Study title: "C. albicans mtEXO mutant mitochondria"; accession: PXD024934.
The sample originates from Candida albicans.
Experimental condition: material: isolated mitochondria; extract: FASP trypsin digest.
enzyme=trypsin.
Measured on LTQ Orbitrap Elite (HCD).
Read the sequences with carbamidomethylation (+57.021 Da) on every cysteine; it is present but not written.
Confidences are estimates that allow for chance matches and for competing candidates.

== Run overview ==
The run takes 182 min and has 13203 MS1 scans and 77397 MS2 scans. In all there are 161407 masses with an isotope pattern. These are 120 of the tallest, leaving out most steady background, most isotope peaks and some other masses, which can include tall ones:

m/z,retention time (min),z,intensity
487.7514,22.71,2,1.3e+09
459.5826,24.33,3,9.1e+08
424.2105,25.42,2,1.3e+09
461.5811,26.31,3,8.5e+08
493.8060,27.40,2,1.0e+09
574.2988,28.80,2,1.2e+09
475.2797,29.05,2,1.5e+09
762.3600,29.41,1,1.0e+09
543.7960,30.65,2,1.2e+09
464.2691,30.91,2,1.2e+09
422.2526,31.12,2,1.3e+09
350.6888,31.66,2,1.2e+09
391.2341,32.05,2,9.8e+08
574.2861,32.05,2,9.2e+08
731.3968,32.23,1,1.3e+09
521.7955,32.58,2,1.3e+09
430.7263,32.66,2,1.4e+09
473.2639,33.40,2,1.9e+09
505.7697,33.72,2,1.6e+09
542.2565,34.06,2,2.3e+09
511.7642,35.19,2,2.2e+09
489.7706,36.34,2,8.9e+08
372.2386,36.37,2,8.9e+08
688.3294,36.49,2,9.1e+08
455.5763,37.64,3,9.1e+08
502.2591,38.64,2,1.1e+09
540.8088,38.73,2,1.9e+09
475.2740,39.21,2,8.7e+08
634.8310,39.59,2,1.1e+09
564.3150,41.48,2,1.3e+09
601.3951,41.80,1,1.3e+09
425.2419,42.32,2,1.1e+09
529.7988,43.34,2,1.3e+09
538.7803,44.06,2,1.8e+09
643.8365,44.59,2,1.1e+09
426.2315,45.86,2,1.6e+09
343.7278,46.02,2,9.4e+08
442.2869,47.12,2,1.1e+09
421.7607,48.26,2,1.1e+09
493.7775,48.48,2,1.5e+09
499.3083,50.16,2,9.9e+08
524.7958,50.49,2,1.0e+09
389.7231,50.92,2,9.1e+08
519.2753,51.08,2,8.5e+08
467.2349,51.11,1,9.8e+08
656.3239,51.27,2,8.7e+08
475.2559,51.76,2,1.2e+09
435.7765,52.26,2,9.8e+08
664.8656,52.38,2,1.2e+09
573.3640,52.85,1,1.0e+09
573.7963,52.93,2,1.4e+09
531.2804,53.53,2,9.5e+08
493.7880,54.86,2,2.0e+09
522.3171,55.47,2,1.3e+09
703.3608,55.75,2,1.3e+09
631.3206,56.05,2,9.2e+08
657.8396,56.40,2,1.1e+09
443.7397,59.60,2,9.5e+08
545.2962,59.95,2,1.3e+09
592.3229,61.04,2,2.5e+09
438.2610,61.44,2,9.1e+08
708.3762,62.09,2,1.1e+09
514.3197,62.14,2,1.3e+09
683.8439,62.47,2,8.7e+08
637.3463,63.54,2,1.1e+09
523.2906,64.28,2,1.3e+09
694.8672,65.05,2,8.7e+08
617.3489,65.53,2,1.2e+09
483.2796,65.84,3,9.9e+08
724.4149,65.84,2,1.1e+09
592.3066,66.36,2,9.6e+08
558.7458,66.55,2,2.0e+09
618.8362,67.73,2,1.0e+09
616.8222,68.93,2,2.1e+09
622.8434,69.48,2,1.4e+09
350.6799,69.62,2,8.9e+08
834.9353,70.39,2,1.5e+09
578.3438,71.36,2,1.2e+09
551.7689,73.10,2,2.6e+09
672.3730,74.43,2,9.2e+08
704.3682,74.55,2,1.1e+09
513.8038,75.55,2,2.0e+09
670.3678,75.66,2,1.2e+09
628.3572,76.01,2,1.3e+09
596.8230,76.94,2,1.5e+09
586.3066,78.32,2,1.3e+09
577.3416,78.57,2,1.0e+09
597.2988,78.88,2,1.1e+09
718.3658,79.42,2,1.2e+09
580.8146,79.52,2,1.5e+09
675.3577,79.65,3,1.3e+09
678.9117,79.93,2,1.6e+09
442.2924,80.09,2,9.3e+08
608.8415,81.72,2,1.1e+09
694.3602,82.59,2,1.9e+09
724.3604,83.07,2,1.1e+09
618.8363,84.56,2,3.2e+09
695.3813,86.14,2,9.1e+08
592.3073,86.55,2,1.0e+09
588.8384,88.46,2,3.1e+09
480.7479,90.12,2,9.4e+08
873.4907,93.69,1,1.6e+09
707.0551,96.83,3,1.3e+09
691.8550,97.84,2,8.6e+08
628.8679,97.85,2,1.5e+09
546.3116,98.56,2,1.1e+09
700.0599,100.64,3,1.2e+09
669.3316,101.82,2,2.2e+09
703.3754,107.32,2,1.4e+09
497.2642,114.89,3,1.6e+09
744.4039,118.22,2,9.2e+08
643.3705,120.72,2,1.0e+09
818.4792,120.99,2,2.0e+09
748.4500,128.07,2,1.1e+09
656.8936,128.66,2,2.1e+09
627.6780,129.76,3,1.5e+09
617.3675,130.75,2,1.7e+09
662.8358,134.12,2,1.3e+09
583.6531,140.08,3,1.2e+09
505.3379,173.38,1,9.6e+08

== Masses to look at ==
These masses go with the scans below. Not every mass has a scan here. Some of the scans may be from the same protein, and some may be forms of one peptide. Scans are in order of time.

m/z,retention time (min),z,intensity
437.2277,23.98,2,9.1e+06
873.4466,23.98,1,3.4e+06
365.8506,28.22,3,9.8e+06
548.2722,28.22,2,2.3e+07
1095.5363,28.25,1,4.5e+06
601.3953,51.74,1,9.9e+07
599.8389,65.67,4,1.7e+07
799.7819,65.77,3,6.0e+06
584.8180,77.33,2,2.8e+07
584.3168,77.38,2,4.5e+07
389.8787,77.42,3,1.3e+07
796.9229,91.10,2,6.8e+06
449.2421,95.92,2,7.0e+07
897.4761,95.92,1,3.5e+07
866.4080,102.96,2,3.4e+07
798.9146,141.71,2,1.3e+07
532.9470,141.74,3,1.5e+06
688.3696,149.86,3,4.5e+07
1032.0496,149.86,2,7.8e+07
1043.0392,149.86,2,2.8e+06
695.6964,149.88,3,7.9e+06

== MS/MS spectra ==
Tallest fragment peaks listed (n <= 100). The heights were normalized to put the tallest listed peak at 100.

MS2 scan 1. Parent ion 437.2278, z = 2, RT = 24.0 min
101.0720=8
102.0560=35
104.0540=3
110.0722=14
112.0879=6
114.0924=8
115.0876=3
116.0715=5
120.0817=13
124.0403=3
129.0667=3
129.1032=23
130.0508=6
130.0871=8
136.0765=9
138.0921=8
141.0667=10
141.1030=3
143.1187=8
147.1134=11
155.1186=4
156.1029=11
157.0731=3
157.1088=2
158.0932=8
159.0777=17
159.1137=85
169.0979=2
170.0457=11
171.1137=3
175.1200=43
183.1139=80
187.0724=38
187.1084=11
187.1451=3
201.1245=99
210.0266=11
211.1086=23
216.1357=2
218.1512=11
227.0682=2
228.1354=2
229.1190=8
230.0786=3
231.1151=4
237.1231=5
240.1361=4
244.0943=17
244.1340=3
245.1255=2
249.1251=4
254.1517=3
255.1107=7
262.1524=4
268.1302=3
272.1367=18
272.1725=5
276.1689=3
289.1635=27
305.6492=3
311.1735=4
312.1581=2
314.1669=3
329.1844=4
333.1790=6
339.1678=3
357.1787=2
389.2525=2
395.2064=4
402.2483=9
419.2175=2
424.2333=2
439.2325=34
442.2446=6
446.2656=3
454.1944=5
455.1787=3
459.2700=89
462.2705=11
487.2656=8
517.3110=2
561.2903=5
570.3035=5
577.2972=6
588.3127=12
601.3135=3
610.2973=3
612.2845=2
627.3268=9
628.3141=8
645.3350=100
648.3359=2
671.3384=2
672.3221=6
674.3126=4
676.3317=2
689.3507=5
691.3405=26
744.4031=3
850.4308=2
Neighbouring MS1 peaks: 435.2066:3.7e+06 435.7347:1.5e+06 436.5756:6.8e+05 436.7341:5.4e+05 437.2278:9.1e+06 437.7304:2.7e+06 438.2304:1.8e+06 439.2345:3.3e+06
Best hit: EVGEGINR
Probability: 99%
Other contenders: nothing close
From: D-xylose reductase [NAD(P)H] (GRE3, A0A1D8PNK3)
Peak identities: 175.1200 [y1 +R], 289.1635 [y2 +N], 402.2483 [y3 +I], 459.2700 [y4 +G], 588.3127 [y5 +E], 645.3350 [y6 +G], 744.4031 [y7 +V], 229.1190 [b2 +EV], 157.1088 [y1-H2O], 158.0932 [y1-NH3], 272.1367 [y2-NH3], 442.2446 [y4-NH3], 570.3035 [y5-H2O], 627.3268 [y6-H2O], 628.3141 [y6-NH3], 314.1669 [y6-H2O^2+], 211.1086 [b2-H2O], 268.1302 [b3-H2O], 454.1944 [b5-H2O], 102.0560 [a1], 201.1245 [a2], 143.1187 [int GI-CO], 159.0777 [int GE-CO], 171.1137 [int GI], 187.0724 [int GE], 228.1354 [int IN], 244.0943 [int GEG], 357.1787 [int GEGI], 112.0879 [immonium R-NH3]

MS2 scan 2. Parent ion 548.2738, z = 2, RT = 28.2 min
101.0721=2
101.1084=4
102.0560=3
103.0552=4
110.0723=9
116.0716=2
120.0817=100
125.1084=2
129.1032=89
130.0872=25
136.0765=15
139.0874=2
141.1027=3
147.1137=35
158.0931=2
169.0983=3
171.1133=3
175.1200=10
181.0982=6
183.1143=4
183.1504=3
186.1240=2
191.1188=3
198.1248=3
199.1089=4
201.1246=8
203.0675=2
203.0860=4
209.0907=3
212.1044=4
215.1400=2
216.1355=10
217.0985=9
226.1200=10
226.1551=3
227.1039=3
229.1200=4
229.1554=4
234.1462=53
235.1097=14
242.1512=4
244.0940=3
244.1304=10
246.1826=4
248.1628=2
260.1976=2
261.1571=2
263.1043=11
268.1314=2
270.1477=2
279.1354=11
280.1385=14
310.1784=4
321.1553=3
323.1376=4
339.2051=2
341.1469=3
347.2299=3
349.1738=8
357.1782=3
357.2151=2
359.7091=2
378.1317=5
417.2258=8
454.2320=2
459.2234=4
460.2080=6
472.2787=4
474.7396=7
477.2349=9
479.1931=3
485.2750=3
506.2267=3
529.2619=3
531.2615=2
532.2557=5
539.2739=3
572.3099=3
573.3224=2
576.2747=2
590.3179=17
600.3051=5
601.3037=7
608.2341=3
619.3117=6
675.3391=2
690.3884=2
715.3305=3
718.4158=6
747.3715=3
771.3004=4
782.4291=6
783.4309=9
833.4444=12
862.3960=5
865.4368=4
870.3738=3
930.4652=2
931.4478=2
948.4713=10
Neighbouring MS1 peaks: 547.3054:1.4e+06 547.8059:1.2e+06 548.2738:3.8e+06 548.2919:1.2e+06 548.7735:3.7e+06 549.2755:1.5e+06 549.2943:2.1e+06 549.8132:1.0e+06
Best hit: FDDKLQDSK
Probability: 99%
Other contenders: nothing close
From: Dihydrolipoamide dehydrogenase-binding protein of pyruvate dehydrogenase complex (PDX1, Q5AKV6)
Peak identities: 147.1137 [y1 +K], 234.1462 [y2 +S], 349.1738 [y3 +D], 477.2349 [y4 +Q], 590.3179 [y5 +L], 718.4158 [y6 +K], 359.7091 [y6^2+], 833.4444 [y7 +D], 417.2258 [y7^2+], 948.4713 [y8 +D], 474.7396 [y8^2+], 263.1043 [b2 +FD], 378.1317 [b3 +D], 506.2267 [b4 +K], 619.3117 [b5 +L], 747.3715 [b6 +Q], 862.3960 [b7 +D], 129.1032 [y1-H2O], 130.0872 [y1-NH3], 216.1355 [y2-H2O], 459.2234 [y4-H2O], 460.2080 [y4-NH3], 572.3099 [y5-H2O], 930.4652 [y8-H2O], 931.4478 [y8-NH3], 601.3037 [b5-H2O], 235.1097 [a2], 539.2739 [precursor-H2O^2+], 203.0675 [int DS], 242.1512 [int LQ], 244.0940 [int QD], 244.1304 [int DK], 357.1782 [int LQD], 357.2151 [int DKL], 485.2750 [int DKLQ], 101.0721 [immonium Q], 101.1084 [immonium K], 120.0817 [immonium F]

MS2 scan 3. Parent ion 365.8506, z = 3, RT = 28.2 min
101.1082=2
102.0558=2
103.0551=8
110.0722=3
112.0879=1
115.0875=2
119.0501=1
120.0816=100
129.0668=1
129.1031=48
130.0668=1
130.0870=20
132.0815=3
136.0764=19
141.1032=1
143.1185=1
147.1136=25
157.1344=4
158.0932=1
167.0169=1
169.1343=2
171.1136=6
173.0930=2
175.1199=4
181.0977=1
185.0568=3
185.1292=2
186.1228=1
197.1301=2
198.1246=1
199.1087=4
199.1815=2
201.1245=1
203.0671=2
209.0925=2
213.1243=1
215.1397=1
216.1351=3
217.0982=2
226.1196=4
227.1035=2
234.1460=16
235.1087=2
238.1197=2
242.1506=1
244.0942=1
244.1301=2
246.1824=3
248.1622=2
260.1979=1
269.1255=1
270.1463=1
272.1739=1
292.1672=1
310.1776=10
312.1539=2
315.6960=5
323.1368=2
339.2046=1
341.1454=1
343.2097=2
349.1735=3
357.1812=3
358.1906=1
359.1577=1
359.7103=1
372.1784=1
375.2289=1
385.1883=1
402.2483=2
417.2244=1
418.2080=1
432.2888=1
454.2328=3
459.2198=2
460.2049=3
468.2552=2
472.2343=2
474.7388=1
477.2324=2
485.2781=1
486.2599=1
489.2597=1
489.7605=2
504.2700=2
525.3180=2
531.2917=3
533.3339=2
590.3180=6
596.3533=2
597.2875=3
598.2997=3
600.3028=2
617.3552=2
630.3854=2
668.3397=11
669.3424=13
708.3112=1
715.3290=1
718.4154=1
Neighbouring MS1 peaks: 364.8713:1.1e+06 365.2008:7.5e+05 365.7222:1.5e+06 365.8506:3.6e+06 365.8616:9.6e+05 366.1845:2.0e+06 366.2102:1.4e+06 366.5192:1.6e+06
Same neutral mass as scan 2, at another charge and at about the same time. Shared peaks include scan 2's y2, y3, y4, y5, y6, y6^2+, y7^2+ and y8^2+.
Best hit: FDDKLQDSK
Probability: 99%
Other contenders: nothing close
From: Dihydrolipoamide dehydrogenase-binding protein of pyruvate dehydrogenase complex (PDX1, Q5AKV6)
Peak identities: 147.1136 [y1 +K], 234.1460 [y2 +S], 349.1735 [y3 +D], 477.2324 [y4 +Q], 590.3180 [y5 +L], 718.4154 [y6 +K], 359.7103 [y6^2+], 417.2244 [y7^2+ +D], 474.7388 [y8^2+ +D], 129.1031 [y1-H2O], 130.0870 [y1-NH3], 216.1351 [y2-H2O], 459.2198 [y4-H2O], 460.2049 [y4-NH3], 235.1087 [a2], 185.0568 [int DS-H2O], 203.0671 [int DS], 242.1506 [int LQ], 244.0942 [int QD], 244.1301 [int DK], 357.1812 [int LQD], 359.1577 [int DDK], 485.2781 [int DKLQ], 101.1082 [immonium K], 120.0816 [immonium F]

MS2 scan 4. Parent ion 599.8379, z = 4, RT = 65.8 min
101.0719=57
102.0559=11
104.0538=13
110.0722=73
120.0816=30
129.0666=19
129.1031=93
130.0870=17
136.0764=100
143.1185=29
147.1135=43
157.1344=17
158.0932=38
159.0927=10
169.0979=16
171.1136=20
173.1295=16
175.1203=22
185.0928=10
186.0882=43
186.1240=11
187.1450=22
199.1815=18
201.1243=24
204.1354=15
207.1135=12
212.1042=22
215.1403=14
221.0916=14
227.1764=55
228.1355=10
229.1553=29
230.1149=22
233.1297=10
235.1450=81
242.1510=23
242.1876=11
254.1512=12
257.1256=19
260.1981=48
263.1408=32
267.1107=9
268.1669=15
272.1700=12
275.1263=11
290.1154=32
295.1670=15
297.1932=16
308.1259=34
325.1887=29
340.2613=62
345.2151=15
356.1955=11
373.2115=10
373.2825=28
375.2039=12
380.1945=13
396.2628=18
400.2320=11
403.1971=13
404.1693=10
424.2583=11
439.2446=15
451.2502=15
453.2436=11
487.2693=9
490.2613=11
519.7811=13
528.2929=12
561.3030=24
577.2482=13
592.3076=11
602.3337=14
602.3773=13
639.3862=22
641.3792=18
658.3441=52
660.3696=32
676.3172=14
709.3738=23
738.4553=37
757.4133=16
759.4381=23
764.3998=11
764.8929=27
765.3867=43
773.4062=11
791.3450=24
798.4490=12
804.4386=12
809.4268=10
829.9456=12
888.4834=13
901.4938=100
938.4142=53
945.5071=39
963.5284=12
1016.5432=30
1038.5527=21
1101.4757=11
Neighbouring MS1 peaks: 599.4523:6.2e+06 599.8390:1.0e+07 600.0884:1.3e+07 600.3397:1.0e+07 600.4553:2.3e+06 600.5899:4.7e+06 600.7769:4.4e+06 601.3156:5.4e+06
Best hit: GATIKPAVLQIEHHPYLQQPR
Probability: 99%
Other contenders: nothing close
From: D-xylose reductase [NAD(P)H] (GRE3, A0A1D8PNK3)
Peak identities: 175.1203 [y1 +R], 272.1700 [y2 +P], 400.2320 [y3 +Q], 528.2929 [y4 +Q], 641.3792 [y5 +L], 804.4386 [y6 +Y], 901.4938 [y7 +P], 451.2502 [y7^2+], 1038.5527 [y8 +H], 519.7811 [y8^2+], 709.3738 [y11^2+ +IEH], 773.4062 [y12^2+ +Q], 829.9456 [y13^2+ +L], 963.5284 [y16^2+ +PAV], 129.0666 [b2 +GA], 230.1149 [b3 +T], 639.3862 [b7], 738.4553 [b8 +V], 158.0932 [y1-NH3], 764.3998 [y12-H2O^2+], 764.8929 [y12-NH3^2+], 212.1042 [b3-H2O], 325.1887 [b4-H2O], 101.0719 [a2], 268.1669 [int PAV], 297.1932 [int KPA], 380.1945 [int IEH], 396.2628 [int KPAV], 404.1693 [int EHH], 102.0559 [immonium E], 110.0722 [immonium H], 136.0764 [immonium Y]
Probable second peptide in the scan: VYFDVEEDGK (2+, m/z 600.78): 147.1135 [y1], 204.1354 [y2], 263.1408 [b2], 577.2482 [y5], 676.3172 [y6], 791.3450 [y7], 938.4142 [y8], 1101.4757 [y9]

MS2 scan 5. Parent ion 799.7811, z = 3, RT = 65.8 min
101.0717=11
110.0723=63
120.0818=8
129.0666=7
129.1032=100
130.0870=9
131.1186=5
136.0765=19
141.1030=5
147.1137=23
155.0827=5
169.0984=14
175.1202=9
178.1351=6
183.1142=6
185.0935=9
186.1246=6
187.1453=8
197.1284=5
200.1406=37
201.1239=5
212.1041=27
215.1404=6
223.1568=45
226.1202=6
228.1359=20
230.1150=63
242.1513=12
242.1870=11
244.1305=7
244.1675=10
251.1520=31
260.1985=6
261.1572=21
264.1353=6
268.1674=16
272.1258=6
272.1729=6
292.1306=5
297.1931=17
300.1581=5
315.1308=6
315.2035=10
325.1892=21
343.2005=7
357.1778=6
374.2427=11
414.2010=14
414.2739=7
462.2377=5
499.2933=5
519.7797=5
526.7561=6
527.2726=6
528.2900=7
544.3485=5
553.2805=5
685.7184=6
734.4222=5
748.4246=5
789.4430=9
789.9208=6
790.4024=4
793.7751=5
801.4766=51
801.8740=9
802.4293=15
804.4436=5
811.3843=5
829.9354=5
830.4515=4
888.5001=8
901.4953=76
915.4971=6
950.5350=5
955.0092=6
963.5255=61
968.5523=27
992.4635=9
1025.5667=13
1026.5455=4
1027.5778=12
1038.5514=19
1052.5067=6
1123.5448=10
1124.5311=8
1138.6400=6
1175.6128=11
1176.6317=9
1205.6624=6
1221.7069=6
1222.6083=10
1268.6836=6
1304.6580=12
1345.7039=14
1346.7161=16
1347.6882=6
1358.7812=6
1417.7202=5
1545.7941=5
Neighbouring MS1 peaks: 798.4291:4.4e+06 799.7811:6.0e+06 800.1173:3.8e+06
Best hit: GATIKPAVLQIEHHPYLQQPR picked at isotope +1
Probability: 99%
Other contenders: nothing close
From: D-xylose reductase [NAD(P)H] (GRE3, A0A1D8PNK3)
Peak identities: 175.1202 [y1 +R], 272.1729 [y2 +P], 528.2900 [y4 +QQ], 804.4436 [y6 +YL], 901.4953 [y7 +P], 1038.5514 [y8 +H], 519.7797 [y8^2+], 1175.6128 [y9 +H], 1304.6580 [y10 +E], 1417.7202 [y11 +I], 1545.7941 [y12 +Q], 829.9354 [y13^2+ +L], 963.5255 [y16^2+ +PAV], 1027.5778 [y17^2+ +K], 129.0666 [b2 +GA], 230.1150 [b3 +T], 343.2005 [b4 +I], 1358.7812 [b13], 748.4246 [b14^2+ +H], 955.0092 [y16-NH3^2+], 212.1041 [b3-H2O], 325.1892 [b4-H2O], 101.0717 [a2], 315.2035 [a4], 793.7751 [precursor-NH3^3+], 268.1674 [int PAV], 297.1931 [int KPA], 414.2739 [int ATIK], 110.0723 [immonium H], 136.0765 [immonium Y]

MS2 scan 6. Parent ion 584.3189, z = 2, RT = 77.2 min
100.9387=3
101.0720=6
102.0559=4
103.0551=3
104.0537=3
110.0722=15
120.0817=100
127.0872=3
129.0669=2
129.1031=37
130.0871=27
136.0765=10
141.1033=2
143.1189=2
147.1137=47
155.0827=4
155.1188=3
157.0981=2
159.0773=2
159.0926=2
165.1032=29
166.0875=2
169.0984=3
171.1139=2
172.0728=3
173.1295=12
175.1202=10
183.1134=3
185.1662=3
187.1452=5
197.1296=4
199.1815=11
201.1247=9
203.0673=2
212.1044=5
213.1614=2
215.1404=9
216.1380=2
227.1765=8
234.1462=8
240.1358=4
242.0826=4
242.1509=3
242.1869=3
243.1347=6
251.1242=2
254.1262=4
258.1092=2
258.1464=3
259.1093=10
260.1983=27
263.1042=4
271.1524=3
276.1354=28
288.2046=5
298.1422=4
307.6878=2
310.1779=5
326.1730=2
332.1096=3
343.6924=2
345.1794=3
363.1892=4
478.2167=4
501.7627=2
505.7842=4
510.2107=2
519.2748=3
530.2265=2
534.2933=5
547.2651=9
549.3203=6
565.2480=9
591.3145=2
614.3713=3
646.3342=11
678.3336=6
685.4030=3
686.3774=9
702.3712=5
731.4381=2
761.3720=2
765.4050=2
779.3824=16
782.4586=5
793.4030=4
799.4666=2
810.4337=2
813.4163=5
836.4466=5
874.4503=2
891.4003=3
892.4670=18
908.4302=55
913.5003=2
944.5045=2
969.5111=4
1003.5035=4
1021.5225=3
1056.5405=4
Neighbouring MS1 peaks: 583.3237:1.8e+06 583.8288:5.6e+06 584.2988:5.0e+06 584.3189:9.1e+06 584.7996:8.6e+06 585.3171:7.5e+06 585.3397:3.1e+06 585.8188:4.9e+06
Best hit: NRFEVFDIK
Probability: 90%
Other contenders: nothing close
From: Dihydrolipoamide dehydrogenase-binding protein of pyruvate dehydrogenase complex (PDX1, Q5AKV6)
Peak identities: 147.1137 [y1 +K], 260.1983 [y2 +I], 271.1524 [b2 +NR], 547.2651 [b4 +FE], 646.3342 [b5 +V], 793.4030 [b6 +F], 908.4302 [b7 +D], 1021.5225 [b8 +I], 129.1031 [y1-H2O], 130.0871 [y1-NH3], 242.1869 [y2-H2O], 254.1262 [b2-NH3], 891.4003 [b7-NH3], 1003.5035 [b8-H2O], 765.4050 [a6], 102.0559 [immonium E], 120.0817 [immonium F]
Probable second peptide in the scan: FQITLSDESK (2+, m/z 584.30): 234.1462 [y2], 276.1354 [b2], 363.1892 [y3], 478.2167 [y4], 565.2480 [y5], 678.3336 [y6], 779.3824 [y7], 892.4670 [y8]

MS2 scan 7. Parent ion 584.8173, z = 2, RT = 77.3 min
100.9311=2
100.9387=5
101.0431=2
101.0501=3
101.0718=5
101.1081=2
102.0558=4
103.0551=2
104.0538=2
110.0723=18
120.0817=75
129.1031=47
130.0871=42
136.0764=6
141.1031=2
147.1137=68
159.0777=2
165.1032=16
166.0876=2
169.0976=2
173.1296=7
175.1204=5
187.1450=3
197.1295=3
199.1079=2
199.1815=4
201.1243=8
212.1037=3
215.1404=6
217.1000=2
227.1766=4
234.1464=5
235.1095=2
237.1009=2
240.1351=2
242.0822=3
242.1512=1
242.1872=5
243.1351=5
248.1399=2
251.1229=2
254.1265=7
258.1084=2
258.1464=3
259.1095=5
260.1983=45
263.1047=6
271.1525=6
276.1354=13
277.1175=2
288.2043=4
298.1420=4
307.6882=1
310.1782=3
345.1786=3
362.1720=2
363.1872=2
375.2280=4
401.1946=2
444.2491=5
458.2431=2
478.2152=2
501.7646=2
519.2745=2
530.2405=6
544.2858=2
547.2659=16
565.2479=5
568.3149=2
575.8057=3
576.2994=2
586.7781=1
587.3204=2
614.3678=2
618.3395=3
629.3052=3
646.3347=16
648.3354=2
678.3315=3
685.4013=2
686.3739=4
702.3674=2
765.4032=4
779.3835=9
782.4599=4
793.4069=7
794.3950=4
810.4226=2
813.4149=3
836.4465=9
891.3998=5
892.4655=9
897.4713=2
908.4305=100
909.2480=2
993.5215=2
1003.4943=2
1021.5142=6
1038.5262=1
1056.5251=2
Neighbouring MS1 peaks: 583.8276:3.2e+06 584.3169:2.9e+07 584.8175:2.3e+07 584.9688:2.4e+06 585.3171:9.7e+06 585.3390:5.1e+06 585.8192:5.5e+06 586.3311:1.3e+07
Best hit: NRFEVFDIK picked at isotope +1
Probability: 99%
Other contenders: nothing close
From: Dihydrolipoamide dehydrogenase-binding protein of pyruvate dehydrogenase complex (PDX1, Q5AKV6)
Peak identities: 147.1137 [y1 +K], 260.1983 [y2 +I], 375.2280 [y3 +D], 897.4713 [y7], 271.1525 [b2 +NR], 547.2659 [b4 +FE], 646.3347 [b5 +V], 793.4069 [b6 +F], 908.4305 [b7 +D], 1021.5142 [b8 +I], 129.1031 [y1-H2O], 130.0871 [y1-NH3], 242.1872 [y2-H2O], 254.1265 [b2-NH3], 401.1946 [b3-NH3], 530.2405 [b4-NH3], 629.3052 [b5-NH3], 891.3998 [b7-NH3], 519.2745 [a4], 618.3395 [a5], 765.4032 [a6], 993.5215 [a8], 575.8057 [precursor-NH3^2+], 235.1095 [int FD-CO], 259.1095 [int FE-H2O], 263.1047 [int FD], 277.1175 [int FE], 362.1720 [int VFD], 101.1081 [immonium K], 102.0558 [immonium E], 120.0817 [immonium F]

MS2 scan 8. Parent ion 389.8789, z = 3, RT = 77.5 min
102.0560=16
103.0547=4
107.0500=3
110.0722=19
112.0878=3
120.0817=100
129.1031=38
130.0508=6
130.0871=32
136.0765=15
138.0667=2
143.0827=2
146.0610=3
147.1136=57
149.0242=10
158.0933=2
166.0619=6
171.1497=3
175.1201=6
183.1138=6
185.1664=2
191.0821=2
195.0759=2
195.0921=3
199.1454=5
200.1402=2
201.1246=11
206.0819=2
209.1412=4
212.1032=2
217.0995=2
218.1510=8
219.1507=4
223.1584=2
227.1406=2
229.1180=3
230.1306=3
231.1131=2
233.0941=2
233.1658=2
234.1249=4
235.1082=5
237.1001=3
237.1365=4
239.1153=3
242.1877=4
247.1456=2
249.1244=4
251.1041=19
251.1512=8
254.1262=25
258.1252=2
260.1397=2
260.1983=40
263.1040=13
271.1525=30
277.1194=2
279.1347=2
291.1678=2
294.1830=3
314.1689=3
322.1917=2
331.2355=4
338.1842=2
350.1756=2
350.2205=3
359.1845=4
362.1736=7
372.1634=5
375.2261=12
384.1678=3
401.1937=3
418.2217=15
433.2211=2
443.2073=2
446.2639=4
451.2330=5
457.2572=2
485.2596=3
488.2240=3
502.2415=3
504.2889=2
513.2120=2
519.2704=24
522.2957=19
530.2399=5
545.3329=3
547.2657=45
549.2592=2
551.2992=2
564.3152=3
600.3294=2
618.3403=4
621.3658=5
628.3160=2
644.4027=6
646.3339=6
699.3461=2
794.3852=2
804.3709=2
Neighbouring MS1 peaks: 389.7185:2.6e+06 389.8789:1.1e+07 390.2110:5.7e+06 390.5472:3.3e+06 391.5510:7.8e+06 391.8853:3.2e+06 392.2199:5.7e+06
The same neutral mass as scan 6, in a different charge state and at about the same time. Recurring here: that scan's b2, b4, b5, y1 and y2.
Best hit: NRFEVFDIK
Probability: 99%
Other contenders: nothing close
From: Dihydrolipoamide dehydrogenase-binding protein of pyruvate dehydrogenase complex (PDX1, Q5AKV6)
Peak identities: 147.1136 [y1 +K], 260.1983 [y2 +I], 375.2261 [y3 +D], 522.2957 [y4 +F], 621.3658 [y5 +V], 271.1525 [b2 +NR], 418.2217 [b3 +F], 547.2657 [b4 +E], 646.3339 [b5 +V], 129.1031 [y1-H2O], 130.0871 [y1-NH3], 242.1877 [y2-H2O], 504.2889 [y4-H2O], 254.1262 [b2-NH3], 401.1937 [b3-NH3], 530.2399 [b4-NH3], 519.2704 [a4], 618.3403 [a5], 201.1246 [int EV-CO], 219.1507 [int VF-CO], 229.1180 [int EV], 235.1082 [int FD-CO], 247.1456 [int VF], 249.1244 [int FE-CO], 263.1040 [int FD], 277.1194 [int FE], 362.1736 [int VFD], 433.2211 [int RFE], 102.0560 [immonium E], 112.0878 [immonium R-NH3], 120.0817 [immonium F]

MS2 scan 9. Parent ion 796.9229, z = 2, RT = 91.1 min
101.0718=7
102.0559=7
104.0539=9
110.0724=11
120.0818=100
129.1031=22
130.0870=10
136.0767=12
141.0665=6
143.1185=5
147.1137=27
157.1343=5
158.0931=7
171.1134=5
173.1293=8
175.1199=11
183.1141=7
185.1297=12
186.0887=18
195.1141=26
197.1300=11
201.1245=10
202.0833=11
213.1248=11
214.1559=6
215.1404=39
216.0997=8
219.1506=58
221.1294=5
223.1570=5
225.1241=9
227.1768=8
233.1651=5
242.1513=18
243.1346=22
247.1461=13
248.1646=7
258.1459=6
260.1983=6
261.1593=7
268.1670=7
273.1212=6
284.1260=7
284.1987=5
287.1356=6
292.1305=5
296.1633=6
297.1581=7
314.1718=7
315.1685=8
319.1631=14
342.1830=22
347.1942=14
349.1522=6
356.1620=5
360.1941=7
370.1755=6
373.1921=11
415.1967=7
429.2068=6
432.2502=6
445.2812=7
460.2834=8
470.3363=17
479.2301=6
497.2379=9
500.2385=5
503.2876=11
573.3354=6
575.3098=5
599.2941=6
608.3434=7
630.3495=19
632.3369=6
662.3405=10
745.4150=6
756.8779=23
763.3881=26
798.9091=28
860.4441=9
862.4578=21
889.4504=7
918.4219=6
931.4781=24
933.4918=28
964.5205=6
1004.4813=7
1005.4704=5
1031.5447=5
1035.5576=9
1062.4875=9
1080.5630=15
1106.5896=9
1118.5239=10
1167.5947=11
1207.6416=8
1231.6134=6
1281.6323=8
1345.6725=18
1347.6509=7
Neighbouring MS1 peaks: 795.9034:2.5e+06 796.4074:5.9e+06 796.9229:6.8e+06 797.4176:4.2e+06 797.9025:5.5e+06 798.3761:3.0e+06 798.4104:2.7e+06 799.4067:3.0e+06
Best hit: VTNATAADQIYNAIK
Probability: 90%
Other contenders: nothing close
From: D-xylose reductase [NAD(P)H] (GRE3, A0A1D8PNK3)
Peak identities: 147.1137 [y1 +K], 260.1983 [y2 +I], 445.2812 [y4 +NA], 608.3434 [y5 +Y], 964.5205 [y8 +DQI], 1035.5576 [y9 +A], 1106.5896 [y10 +A], 1207.6416 [y11 +T], 201.1245 [b2 +VT], 315.1685 [b3 +N], 129.1031 [y1-H2O], 130.0870 [y1-NH3], 183.1141 [b2-H2O], 297.1581 [b3-H2O], 173.1293 [a2], 101.0718 [immonium Q], 136.0767 [immonium Y]
Probable second peptide in the scan: FVGGSNVADLEAIGDK (2+, m/z 796.40): 247.1461 [b2], 319.1631 [y3], 432.2502 [y4], 503.2876 [y5], 745.4150 [y7], 860.4441 [y8], 931.4781 [y9], 1345.6725 [y14]

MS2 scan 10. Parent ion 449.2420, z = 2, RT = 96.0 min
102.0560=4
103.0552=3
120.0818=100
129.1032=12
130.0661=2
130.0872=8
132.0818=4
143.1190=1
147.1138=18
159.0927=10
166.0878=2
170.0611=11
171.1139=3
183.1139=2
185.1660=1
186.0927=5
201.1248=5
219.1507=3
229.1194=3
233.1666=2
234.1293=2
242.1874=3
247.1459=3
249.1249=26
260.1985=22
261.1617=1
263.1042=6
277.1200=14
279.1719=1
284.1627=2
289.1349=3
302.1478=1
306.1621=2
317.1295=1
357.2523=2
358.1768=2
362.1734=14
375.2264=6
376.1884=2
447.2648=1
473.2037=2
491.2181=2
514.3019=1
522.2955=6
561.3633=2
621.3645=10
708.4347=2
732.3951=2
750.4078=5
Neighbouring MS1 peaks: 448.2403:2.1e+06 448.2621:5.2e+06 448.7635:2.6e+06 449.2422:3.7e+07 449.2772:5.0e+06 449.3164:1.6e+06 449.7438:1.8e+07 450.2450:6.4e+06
Against scan 8, this peptide measures about 270.15 Da lighter. The peaks in common include that scan's y1, y2, y3, y4 and y5. Moved by the same mass: scan 8's b4 to 277.1200 (b2 here), b5 to 376.1884 (b3 here).
Best hit: FEVFDIK
Probability: 99%
Other contenders: nothing close
From: Dihydrolipoamide dehydrogenase-binding protein of pyruvate dehydrogenase complex (PDX1, Q5AKV6)
Peak identities: 147.1138 [y1 +K], 260.1985 [y2 +I], 375.2264 [y3 +D], 522.2955 [y4 +F], 621.3645 [y5 +V], 750.4078 [y6 +E], 277.1200 [b2 +FE], 376.1884 [b3 +V], 129.1032 [y1-H2O], 130.0872 [y1-NH3], 242.1874 [y2-H2O], 732.3951 [y6-H2O], 358.1768 [b3-H2O], 249.1249 [a2], 201.1248 [int EV-CO], 219.1507 [int VF-CO], 229.1194 [int EV], 247.1459 [int VF], 263.1042 [int FD], 362.1734 [int VFD], 491.2181 [int EVFD], 102.0560 [immonium E], 120.0818 [immonium F]

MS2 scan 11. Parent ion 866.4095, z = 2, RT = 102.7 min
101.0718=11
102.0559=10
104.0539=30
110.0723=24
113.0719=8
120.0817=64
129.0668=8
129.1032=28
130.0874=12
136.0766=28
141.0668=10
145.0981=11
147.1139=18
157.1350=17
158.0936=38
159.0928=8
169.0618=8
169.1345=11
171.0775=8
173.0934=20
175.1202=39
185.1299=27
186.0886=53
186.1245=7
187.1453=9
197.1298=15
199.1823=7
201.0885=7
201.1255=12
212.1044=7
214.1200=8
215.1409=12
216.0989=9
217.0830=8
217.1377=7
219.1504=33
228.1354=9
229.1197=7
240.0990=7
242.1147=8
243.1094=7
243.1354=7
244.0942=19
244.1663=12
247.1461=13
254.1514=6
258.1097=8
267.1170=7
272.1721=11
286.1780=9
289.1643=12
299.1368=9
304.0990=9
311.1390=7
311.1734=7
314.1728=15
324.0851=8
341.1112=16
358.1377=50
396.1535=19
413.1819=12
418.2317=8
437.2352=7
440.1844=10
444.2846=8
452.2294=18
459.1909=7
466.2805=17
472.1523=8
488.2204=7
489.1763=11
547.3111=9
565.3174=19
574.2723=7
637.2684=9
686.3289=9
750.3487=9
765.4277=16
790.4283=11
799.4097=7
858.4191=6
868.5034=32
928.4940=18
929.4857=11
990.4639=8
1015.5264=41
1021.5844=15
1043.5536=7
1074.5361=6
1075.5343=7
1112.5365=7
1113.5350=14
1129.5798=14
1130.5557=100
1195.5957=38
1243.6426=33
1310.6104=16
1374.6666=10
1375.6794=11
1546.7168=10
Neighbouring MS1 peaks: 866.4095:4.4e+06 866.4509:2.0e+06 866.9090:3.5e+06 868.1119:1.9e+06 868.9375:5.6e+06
Best hit: no peptide assigned

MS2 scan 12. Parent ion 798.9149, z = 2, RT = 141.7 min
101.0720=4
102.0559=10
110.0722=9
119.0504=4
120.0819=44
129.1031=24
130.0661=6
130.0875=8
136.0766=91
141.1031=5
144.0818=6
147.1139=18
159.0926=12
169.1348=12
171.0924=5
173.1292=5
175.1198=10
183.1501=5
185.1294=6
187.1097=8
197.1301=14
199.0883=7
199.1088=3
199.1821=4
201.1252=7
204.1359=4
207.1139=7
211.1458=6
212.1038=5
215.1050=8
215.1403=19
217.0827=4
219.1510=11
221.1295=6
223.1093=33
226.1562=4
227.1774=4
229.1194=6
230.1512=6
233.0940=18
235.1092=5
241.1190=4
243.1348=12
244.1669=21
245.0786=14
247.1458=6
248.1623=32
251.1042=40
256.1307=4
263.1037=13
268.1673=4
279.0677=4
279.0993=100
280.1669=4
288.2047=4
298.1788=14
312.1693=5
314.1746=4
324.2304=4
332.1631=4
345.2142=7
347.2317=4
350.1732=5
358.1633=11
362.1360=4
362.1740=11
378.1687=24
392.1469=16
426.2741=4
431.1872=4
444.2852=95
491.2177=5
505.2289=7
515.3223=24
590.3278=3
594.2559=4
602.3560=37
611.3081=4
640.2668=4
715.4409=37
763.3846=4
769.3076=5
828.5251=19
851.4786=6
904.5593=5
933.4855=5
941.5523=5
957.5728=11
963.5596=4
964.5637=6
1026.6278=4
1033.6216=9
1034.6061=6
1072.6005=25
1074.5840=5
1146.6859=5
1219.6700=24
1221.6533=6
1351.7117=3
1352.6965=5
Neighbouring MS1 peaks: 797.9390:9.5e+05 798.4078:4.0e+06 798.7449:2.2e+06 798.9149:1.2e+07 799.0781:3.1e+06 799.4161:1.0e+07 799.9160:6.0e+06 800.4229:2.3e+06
Best hit: YDVFDEILSAPVTK
Probability: 99%
Other contenders: nothing close
From: Dihydrolipoamide dehydrogenase-binding protein of pyruvate dehydrogenase complex (PDX1, Q5AKV6)
Peak identities: 147.1139 [y1 +K], 248.1623 [y2 +T], 347.2317 [y3 +V], 444.2852 [y4 +P], 515.3223 [y5 +A], 602.3560 [y6 +S], 715.4409 [y7 +L], 828.5251 [y8 +I], 957.5728 [y9 +E], 1072.6005 [y10 +D], 1219.6700 [y11 +F], 279.0993 [b2 +YD], 378.1687 [b3 +V], 640.2668 [b5 +FD], 769.3076 [b6 +E], 129.1031 [y1-H2O], 130.0875 [y1-NH3], 230.1512 [y2-H2O], 426.2741 [y4-H2O], 251.1042 [a2], 350.1732 [a3], 169.1348 [int PV-CO], 173.1292 [int LS-CO], 187.1097 [int DV-CO], 197.1301 [int PV], 199.1821 [int IL-CO], 201.1252 [int LS], 215.1050 [int DV], 215.1403 [int EI-CO], 217.0827 [int DE-CO], 219.1510 [int VF-CO], 227.1774 [int IL], 235.1092 [int FD-CO], 243.1348 [int EI], 245.0786 [int DE], 247.1458 [int VF], 256.1307 [int SAP], 263.1037 [int FD], 268.1673 [int APV], 280.1669 [int PVT-H2O], 298.1788 [int PVT], 358.1633 [int DEI], 362.1740 [int DVF], 392.1469 [int FDE], 491.2177 [int VFDE], 102.0559 [immonium E], 120.0819 [immonium F], 136.0766 [immonium Y]

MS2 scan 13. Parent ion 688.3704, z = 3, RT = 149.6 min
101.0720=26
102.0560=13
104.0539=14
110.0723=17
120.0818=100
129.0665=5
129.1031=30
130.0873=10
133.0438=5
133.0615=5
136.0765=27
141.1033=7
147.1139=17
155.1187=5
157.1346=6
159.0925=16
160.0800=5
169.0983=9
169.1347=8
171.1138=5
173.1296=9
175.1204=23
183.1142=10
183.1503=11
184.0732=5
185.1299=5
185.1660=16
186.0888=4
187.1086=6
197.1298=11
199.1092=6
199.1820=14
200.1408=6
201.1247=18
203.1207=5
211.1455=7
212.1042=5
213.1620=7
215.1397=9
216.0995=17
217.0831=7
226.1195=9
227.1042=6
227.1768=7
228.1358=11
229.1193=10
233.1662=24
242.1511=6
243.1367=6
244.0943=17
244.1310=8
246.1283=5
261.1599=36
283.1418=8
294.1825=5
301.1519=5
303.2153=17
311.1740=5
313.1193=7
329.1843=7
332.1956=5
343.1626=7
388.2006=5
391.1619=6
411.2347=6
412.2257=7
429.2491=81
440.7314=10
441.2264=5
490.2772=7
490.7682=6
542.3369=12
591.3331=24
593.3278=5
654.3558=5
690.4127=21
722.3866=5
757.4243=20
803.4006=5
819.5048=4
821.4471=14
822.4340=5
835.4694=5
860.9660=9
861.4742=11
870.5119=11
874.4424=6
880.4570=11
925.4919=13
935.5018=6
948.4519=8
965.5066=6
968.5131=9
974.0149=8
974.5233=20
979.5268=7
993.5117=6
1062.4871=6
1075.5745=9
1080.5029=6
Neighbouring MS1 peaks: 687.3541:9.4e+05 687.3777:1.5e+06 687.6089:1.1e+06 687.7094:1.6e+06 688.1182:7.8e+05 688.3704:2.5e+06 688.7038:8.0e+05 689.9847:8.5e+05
Best hit: LFVENFENSLLSQIPANK
Probability: 90%
Other contenders: nothing close
From: Dihydrolipoamide dehydrogenase-binding protein of pyruvate dehydrogenase complex (PDX1, Q5AKV6)
Peak identities: 147.1139 [y1 +K], 332.1956 [y3 +AN], 429.2491 [y4 +P], 542.3369 [y5 +I], 757.4243 [y7 +SQ], 870.5119 [y8 +L], 261.1599 [b2 +LF], 1080.5029 [b9], 129.1031 [y1-H2O], 130.0873 [y1-NH3], 244.1310 [y2-NH3], 412.2257 [y4-NH3], 722.3866 [y13-NH3^2+], 1062.4871 [b9-H2O], 233.1662 [a2], 283.1418 [int PAN], 311.1740 [int LSQ-H2O], 329.1843 [int LSQ], 343.1626 [int VEN], 391.1619 [int ENF], 101.0720 [immonium Q], 102.0560 [immonium E], 120.0818 [immonium F]

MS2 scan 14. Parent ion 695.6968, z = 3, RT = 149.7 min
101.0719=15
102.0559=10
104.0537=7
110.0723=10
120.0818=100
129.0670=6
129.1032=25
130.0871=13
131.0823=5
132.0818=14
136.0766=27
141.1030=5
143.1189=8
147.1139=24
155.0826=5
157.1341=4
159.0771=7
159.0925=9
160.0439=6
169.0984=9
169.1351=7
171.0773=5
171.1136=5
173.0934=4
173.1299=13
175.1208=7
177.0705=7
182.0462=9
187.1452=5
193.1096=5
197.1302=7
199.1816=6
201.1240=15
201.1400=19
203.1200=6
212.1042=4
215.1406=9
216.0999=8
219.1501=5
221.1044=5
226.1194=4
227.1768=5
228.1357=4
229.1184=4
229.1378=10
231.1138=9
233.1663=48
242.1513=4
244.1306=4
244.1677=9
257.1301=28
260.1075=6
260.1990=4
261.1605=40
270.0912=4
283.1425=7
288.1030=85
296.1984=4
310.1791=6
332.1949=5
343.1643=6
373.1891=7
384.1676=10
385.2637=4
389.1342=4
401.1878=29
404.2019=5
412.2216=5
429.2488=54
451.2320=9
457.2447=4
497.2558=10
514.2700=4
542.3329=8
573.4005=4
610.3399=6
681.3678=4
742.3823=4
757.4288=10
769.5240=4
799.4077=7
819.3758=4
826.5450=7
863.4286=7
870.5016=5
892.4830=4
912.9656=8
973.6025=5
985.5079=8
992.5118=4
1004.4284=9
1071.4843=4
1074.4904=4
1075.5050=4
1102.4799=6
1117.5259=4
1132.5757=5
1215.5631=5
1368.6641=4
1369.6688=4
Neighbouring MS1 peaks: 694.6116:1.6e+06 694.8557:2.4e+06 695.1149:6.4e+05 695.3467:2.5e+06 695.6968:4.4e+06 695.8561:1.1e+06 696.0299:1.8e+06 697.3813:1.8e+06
Relative to scan 13, this peptide measures about 21.98 Da heavier. Shared peaks include scan 13's b2, y1, y3, y4, y5, y7 and y8. Moved by the same mass: scan 13's b9 to 1102.4799.
Best hit: LFVENFENSLLSQIPANK and a sodium ion in place of a proton (+21.982 Da), position not fixed by the fragments
Probability: 90%
Other contenders: nothing close
From: Dihydrolipoamide dehydrogenase-binding protein of pyruvate dehydrogenase complex (PDX1, Q5AKV6)
Peak identities: 147.1139 [y1 +K], 131.0823 [y2^2+ +N], 332.1949 [y3 +A], 429.2488 [y4 +P], 542.3329 [y5 +I], 757.4288 [y7 +SQ], 870.5016 [y8 +L], 863.4286 [y15^2+], 912.9656 [y16^2+ +V], 261.1605 [b2 +LF], 1102.4799 [b9], 1215.5631 [b10 +L], 129.1032 [y1-H2O], 130.0871 [y1-NH3], 244.1306 [y2-NH3], 412.2216 [y4-NH3], 233.1663 [a2], 1074.4904 [a9], 283.1425 [int PAN], 343.1643 [int VEN], 101.0719 [immonium Q], 102.0559 [immonium E], 120.0818 [immonium F]

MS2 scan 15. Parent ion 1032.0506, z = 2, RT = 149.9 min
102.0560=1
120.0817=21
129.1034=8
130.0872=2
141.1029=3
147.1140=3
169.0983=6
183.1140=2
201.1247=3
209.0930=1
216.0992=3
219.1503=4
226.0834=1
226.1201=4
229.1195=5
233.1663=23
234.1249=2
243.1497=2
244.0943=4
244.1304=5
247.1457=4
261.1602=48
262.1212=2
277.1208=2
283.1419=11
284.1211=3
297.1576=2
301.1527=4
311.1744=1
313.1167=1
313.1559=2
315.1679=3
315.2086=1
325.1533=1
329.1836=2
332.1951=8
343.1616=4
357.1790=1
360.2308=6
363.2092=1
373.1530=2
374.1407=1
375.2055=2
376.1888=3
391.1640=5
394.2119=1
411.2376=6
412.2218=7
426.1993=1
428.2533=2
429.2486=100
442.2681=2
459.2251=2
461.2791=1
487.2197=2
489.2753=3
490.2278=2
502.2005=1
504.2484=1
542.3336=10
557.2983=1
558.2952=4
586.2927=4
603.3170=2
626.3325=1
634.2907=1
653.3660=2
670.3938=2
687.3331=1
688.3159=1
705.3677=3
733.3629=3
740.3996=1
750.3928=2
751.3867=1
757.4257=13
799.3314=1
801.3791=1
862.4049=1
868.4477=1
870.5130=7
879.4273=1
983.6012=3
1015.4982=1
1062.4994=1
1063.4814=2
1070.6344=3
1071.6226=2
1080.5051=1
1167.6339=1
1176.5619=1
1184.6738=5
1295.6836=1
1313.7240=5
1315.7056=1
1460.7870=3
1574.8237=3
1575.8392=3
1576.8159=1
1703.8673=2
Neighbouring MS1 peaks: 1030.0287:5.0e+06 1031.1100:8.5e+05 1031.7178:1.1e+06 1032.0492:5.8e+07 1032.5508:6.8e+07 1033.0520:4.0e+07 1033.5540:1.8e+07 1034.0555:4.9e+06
The same neutral mass as scan 13, at another charge and at about the same time. The peaks in common include scan 13's b2, b9, y1, y3, y4, y5, y7 and y8.
Best hit: LFVENFENSLLSQIPANK
Probability: 98%
Other contenders: nothing close
From: Dihydrolipoamide dehydrogenase-binding protein of pyruvate dehydrogenase complex (PDX1, Q5AKV6)
Peak identities: 147.1140 [y1 +K], 332.1951 [y3 +AN], 429.2486 [y4 +P], 542.3336 [y5 +I], 670.3938 [y6 +Q], 757.4257 [y7 +S], 870.5130 [y8 +L], 983.6012 [y9 +L], 1070.6344 [y10 +S], 1184.6738 [y11 +N], 1313.7240 [y12 +E], 1460.7870 [y13 +F], 1574.8237 [y14 +N], 1703.8673 [y15 +E], 261.1602 [b2 +LF], 360.2308 [b3 +V], 489.2753 [b4 +E], 603.3170 [b5 +N], 750.3928 [b6 +F], 879.4273 [b7 +E], 1080.5051 [b9 +NS], 129.1034 [y1-H2O], 130.0872 [y1-NH3], 244.1304 [y2-NH3], 315.1679 [y3-NH3], 411.2376 [y4-H2O], 412.2218 [y4-NH3], 653.3660 [y6-NH3], 740.3996 [y7-NH3], 1167.6339 [y11-NH3], 243.1497 [b2-H2O], 586.2927 [b5-NH3], 733.3629 [b6-NH3], 862.4049 [b7-NH3], 1062.4994 [b9-H2O], 1063.4814 [b9-NH3], 1176.5619 [b10-NH3], 233.1663 [a2], 461.2791 [a4], 141.1029 [int PA-CO], 169.0983 [int PA], 183.1140 [int SL-H2O], 201.1247 [int SL], 216.0992 [int SQ], 219.1503 [int FV-CO], 226.0834 [int EN-H2O], 229.1195 [int VE], 234.1249 [int NF-CO], 244.0943 [int EN], 247.1457 [int FV], 262.1212 [int NF], 277.1208 [int FE], 283.1419 [int PAN], 311.1744 [int LSQ-H2O], 325.1533 [int VEN-H2O], 329.1836 [int LSQ], 343.1616 [int VEN], 373.1530 [int ENF-H2O], 376.1888 [int FVE], 391.1640 [int ENF], 428.2533 [int NSLL], 442.2681 [int LLSQ], 102.0560 [immonium E], 120.0817 [immonium F], 1575.8392 [y14 M+1]

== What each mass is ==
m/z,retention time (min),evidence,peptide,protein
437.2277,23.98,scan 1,EVGEGINR,GRE3
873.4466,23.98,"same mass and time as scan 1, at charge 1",EVGEGINR,GRE3
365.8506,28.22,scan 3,FDDKLQDSK,PDX1
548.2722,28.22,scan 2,FDDKLQDSK,PDX1
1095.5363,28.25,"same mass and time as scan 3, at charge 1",FDDKLQDSK,PDX1
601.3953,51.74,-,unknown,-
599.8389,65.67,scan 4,GATIKPAVLQIEHHPYLQQPR,GRE3
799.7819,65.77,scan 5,GATIKPAVLQIEHHPYLQQPR picked at isotope +1,GRE3
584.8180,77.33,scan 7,NRFEVFDIK picked at isotope +1,PDX1
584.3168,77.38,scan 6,NRFEVFDIK,PDX1
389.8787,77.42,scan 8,NRFEVFDIK,PDX1
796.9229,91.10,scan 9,VTNATAADQIYNAIK,GRE3
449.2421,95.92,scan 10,FEVFDIK,PDX1
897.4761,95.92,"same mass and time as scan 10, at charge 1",FEVFDIK,PDX1
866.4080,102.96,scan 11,unknown,-
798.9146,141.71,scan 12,YDVFDEILSAPVTK,PDX1
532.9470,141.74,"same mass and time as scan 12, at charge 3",YDVFDEILSAPVTK,PDX1
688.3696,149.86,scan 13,LFVENFENSLLSQIPANK,PDX1
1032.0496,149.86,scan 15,LFVENFENSLLSQIPANK,PDX1
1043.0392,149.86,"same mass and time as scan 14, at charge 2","LFVENFENSLLSQIPANK, carrying a sodium ion in place of a proton (+21.982 Da) at an undetermined site",PDX1
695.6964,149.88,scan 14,LFVENFENSLLSQIPANK with a sodium ion in place of a proton (+21.982 Da); the site is not settled,PDX1

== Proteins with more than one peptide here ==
- Scans 1, 4, 5 and 9: 3 peptides of D-xylose reductase [NAD(P)H] (GRE3, A0A1D8PNK3). These scans cover residues 75-89, 106-113 and 231-251 of its 371 residues.
- Scans 2, 3, 6, 7, 8, 10, 12, 13, 14 and 15: 5 peptides of Dihydrolipoamide dehydrogenase-binding protein of pyruvate dehydrogenase complex (PDX1, Q5AKV6). These scans cover residues 318-340 and 386-412 of its 417 residues.